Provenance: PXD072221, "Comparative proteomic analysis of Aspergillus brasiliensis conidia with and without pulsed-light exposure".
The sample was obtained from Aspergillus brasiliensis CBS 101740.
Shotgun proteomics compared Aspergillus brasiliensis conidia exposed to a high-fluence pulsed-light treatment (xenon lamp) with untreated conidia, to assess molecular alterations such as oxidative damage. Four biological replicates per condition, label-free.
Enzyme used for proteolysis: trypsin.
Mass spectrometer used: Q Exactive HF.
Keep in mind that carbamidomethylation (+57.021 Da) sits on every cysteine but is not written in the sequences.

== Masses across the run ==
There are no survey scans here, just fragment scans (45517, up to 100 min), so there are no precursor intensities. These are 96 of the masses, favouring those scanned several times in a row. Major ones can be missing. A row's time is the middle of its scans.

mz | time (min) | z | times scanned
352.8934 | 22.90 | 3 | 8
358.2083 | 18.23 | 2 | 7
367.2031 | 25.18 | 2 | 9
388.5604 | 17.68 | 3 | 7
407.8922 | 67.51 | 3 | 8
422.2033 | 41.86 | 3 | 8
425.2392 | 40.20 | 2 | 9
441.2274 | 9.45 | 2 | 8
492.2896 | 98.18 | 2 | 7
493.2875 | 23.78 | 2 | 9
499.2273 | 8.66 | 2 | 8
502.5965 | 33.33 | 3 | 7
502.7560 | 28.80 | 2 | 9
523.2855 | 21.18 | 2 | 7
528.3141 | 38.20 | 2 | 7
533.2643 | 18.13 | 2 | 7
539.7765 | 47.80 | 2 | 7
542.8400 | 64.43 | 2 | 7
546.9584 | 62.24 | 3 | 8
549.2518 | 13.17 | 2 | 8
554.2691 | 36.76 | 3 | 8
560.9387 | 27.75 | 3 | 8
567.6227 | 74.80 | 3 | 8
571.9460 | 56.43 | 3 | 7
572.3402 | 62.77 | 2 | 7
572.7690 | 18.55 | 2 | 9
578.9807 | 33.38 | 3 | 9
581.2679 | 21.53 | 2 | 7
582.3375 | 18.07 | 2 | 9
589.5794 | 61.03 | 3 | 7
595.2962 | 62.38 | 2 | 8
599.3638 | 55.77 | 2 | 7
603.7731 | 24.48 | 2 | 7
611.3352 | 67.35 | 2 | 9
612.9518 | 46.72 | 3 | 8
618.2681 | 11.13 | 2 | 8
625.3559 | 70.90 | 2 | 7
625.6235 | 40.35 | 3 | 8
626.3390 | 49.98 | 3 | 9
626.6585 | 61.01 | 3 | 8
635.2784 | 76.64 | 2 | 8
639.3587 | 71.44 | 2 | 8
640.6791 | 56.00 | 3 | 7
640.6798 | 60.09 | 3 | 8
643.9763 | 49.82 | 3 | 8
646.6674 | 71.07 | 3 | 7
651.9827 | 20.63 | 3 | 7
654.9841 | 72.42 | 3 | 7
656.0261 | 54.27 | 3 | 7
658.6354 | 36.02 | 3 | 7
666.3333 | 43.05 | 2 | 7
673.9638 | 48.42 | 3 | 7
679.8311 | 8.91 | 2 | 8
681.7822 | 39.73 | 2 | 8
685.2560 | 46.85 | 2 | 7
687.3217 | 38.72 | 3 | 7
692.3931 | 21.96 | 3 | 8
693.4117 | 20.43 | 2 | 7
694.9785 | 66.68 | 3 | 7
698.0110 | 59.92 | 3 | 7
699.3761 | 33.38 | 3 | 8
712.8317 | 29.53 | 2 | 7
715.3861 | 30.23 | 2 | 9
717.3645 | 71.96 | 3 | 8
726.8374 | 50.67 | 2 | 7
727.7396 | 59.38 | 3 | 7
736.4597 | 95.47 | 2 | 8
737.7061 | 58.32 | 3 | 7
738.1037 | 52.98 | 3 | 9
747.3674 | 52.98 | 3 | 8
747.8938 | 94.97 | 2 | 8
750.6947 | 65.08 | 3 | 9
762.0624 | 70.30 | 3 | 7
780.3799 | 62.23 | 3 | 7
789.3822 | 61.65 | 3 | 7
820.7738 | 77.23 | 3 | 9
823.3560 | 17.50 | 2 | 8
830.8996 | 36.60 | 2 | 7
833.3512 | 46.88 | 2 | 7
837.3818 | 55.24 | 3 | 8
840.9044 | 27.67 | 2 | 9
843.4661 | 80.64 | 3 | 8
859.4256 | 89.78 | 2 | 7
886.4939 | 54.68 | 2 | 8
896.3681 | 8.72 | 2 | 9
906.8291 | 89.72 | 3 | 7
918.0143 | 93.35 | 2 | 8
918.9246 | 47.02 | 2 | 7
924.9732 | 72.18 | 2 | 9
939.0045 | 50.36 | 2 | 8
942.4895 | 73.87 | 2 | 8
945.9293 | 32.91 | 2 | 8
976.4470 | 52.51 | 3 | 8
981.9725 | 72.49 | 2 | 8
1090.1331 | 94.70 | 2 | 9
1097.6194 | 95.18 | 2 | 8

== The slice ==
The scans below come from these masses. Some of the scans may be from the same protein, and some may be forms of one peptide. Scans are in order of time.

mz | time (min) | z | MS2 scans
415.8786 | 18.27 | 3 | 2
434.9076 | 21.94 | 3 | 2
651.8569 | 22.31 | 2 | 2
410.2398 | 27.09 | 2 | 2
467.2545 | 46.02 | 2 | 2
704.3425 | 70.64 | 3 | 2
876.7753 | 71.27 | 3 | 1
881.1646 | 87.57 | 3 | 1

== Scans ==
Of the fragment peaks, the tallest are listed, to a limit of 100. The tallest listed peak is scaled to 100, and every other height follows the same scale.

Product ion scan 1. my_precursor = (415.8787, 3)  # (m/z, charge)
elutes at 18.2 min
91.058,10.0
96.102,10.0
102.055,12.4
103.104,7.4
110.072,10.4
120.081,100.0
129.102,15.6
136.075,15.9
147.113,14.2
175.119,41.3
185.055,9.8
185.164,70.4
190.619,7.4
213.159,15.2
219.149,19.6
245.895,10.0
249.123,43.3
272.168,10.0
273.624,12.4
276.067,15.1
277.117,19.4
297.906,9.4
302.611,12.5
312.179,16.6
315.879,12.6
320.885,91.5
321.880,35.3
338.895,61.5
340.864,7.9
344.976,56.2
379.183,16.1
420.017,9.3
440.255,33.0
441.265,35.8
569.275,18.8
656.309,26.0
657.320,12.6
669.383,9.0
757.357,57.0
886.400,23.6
Peaks accounted for: {"175.119": "y1 +R", "312.179": "y2 +H", "569.275": "y4 +EQ", "656.309": "y5 +S", "757.357": "y6 +T", "379.183": "y6 2+", "886.400": "y7 +E", "213.159": "b2 +IV", "185.164": "a2", "102.055": "imm(E)", "110.072": "imm(H)", "120.081": "imm(F)"}
Candidate: IVFETSEQHR - 99%

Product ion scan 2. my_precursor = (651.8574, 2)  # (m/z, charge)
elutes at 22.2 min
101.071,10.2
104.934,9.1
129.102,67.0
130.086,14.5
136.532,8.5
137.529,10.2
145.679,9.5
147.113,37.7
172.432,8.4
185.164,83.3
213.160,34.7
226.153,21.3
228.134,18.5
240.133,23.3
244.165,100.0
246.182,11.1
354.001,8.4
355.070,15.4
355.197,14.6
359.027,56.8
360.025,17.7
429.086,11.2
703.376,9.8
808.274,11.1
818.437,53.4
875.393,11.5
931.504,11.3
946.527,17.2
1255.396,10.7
Peaks accounted for: {"147.113": "y1 +K", "244.165": "y2 +P", "818.437": "y7", "946.527": "y8 +K", "228.134": "b3 +AGV", "129.102": "y1-H2O", "130.086": "y1-NH3", "226.153": "y2-H2O", "355.197": "y3-NH3", "101.071": "a2"}
Candidate: AGVEKGEFLQPK - 99%

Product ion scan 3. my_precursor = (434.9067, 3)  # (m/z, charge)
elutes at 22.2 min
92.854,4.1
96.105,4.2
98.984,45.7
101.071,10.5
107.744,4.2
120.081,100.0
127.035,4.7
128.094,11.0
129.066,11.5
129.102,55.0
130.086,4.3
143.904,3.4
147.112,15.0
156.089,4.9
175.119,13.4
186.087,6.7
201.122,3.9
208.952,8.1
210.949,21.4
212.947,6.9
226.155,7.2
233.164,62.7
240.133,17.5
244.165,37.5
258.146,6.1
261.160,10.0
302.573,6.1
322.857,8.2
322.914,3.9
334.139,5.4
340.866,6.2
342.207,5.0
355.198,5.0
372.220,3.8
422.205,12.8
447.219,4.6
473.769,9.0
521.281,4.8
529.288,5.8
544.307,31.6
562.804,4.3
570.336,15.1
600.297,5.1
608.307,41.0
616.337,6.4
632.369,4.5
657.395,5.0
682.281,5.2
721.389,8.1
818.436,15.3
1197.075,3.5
Same neutral mass as scan 2, in a different charge state and at about the same time. The peaks in common include scan 2's y1, y2 and y7.
Peaks accounted for: {"147.112": "y1 +K", "244.165": "y2 +P", "372.220": "y3 +Q", "632.369": "y5 +FL", "818.436": "y7 +GE", "473.769": "y8 2+ +K", "616.337": "y11 2+ +GVE", "129.066": "b2 +AG", "129.102": "y1-H2O", "130.086": "y1-NH3", "226.155": "y2-H2O", "355.198": "y3-NH3", "529.288": "y9-H2O 2+", "101.071": "a2", "334.139": "internal GEF", "447.219": "internal GEFL", "120.081": "imm(F)"}
Candidate: AGVEKGEFLQPK - 99%

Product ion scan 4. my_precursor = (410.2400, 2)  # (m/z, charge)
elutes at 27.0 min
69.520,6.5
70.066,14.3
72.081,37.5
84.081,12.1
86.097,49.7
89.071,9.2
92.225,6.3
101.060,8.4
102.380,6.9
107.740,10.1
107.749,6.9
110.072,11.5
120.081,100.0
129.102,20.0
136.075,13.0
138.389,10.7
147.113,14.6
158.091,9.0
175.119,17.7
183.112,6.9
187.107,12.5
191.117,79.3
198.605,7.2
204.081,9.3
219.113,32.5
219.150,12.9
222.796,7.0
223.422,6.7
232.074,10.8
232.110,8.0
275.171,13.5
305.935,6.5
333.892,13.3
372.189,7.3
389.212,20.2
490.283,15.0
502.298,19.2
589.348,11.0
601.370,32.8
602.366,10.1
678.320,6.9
Peaks accounted for: {"147.113": "y1 +K", "275.171": "y3 +GA", "389.212": "y4 +N", "502.298": "y5 +L", "601.370": "y6 +V", "219.113": "b2 +AF", "129.102": "y1-H2O", "372.189": "y4-NH3", "191.117": "a2", "72.081": "imm(V)", "84.081": "imm(K-NH3)", "86.097": "imm(L/I)", "120.081": "imm(F)"}
Candidate: AFVLNGAK - 99%

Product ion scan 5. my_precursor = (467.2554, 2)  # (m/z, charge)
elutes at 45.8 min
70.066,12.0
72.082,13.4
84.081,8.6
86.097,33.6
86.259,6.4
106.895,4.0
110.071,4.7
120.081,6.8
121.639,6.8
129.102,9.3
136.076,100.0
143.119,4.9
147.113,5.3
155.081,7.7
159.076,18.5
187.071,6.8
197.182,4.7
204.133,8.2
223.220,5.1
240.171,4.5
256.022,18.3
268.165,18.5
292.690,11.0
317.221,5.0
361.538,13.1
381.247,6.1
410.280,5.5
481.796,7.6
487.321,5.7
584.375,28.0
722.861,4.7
Peaks accounted for: {"147.113": "y1 +K", "204.133": "y2 +G", "317.221": "y3 +L", "487.321": "y5 +GL", "584.375": "y6 +P", "292.690": "y6 2+", "187.071": "b2 +DA", "129.102": "y1-H2O", "159.076": "a2", "155.081": "internal PG", "268.165": "internal PGL", "381.247": "internal PGLL", "70.066": "imm(P)", "84.081": "imm(K-NH3)", "86.097": "imm(L/I)", "136.076": "imm(Y)"}
Candidate: DAYPGLLGK - 99%

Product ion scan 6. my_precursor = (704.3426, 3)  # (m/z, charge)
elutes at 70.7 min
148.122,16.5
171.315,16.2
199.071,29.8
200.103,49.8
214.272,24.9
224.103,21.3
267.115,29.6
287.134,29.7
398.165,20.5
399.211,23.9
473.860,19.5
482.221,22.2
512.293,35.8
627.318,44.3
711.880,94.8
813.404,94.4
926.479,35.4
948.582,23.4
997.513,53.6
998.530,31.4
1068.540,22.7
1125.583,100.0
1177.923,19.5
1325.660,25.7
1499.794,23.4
Peaks accounted for: {"399.211": "y3 +SHR", "512.293": "y4 +L", "627.318": "y5 +D", "813.404": "y6 +W", "926.479": "y7 +L", "997.513": "y8 +A", "1068.540": "y9 +A", "1125.583": "y10 +G", "711.880": "y13 2+ +PSL", "199.071": "b2-H2O", "398.165": "b4-H2O", "200.103": "internal AQ", "287.134": "internal SAQ"}
Candidate: ESAQASDPSLGAALWDLSHR - 90%

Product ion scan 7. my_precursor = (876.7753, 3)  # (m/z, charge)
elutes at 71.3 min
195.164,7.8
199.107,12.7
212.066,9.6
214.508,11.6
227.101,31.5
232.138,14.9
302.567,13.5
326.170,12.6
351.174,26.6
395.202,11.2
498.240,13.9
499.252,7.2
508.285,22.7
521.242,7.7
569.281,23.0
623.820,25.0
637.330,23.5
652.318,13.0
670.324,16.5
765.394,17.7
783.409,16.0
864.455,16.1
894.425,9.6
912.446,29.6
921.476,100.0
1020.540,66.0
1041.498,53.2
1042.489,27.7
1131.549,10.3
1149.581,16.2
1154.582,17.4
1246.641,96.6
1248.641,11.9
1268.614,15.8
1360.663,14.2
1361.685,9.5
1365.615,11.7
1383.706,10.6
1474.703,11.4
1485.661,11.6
Peaks accounted for: {"232.138": "y2 +GR", "395.202": "y3 +Y", "508.285": "y4 +L", "637.330": "y5 +E", "864.455": "y7 +NL", "921.476": "y8 +G", "1020.540": "y9 +V", "1149.581": "y10 +E", "1246.641": "y11 +P", "623.820": "y11 2+", "1360.663": "y12 +N", "1474.703": "y13 +N", "351.174": "b3 +NVH", "498.240": "b4 +F", "569.281": "b5 +A", "670.324": "b6 +T", "783.409": "b7 +L", "912.446": "b8 +E", "1041.498": "b9 +E", "521.242": "b9 2+", "1154.582": "b10 +I", "1268.614": "b11 +N", "1131.549": "y10-H2O", "1248.641": "y22-H2O 2+", "652.318": "b6-H2O", "765.394": "b7-H2O", "894.425": "b8-H2O", "1365.615": "b12-NH3", "199.107": "internal PE-CO", "227.101": "internal PE", "326.170": "internal PEV"}
Candidate: NVHFATLEEINNPEVGNLELYGR - 99%

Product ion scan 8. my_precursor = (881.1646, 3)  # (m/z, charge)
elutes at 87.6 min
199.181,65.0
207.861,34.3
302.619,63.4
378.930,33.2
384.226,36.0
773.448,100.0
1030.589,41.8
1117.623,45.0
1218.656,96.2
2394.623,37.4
Peaks accounted for: {"773.448": "y7", "1030.589": "y10 +GSI", "1117.623": "y11 +S", "1218.656": "y12 +T", "199.181": "a2"}
Candidate: LIEFPSVLLPSNITSGSIVDITVAR - 60%; else anything else - 40%

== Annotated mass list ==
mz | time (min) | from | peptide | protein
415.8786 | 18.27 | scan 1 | IVFETSEQHR | Short-chain dehydrogenase (A0A1L9U3Z2)
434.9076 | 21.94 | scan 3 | AGVEKGEFLQPK | Histone H1 (A0A1L9V334)
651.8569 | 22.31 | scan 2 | AGVEKGEFLQPK | Histone H1 (A0A1L9V334)
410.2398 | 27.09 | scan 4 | AFVLNGAK | Short-chain dehydrogenase (A0A1L9U3Z2)
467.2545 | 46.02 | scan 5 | DAYPGLLGK | Short-chain dehydrogenase (A0A1L9U3Z2)
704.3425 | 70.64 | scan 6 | ESAQASDPSLGAALWDLSHR | Short-chain dehydrogenase (A0A1L9U3Z2)
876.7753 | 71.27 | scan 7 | NVHFATLEEINNPEVGNLELYGR | Short-chain dehydrogenase (A0A1L9U3Z2)
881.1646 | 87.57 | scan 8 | LIEFPSVLLPSNITSGSIVDITVAR (uncertain) | BRCT domain-containing protein (A0A1L9UEA1), if the peptide is right

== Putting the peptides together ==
- Scans 1, 4, 5, 6 and 7: 5 peptides of Short-chain dehydrogenase (ASPBRDRAFT_163630, A0A1L9U3Z2). These scans cover residues 39-46, 158-167, 172-194, 239-247 and 295-314 of its 332 residues.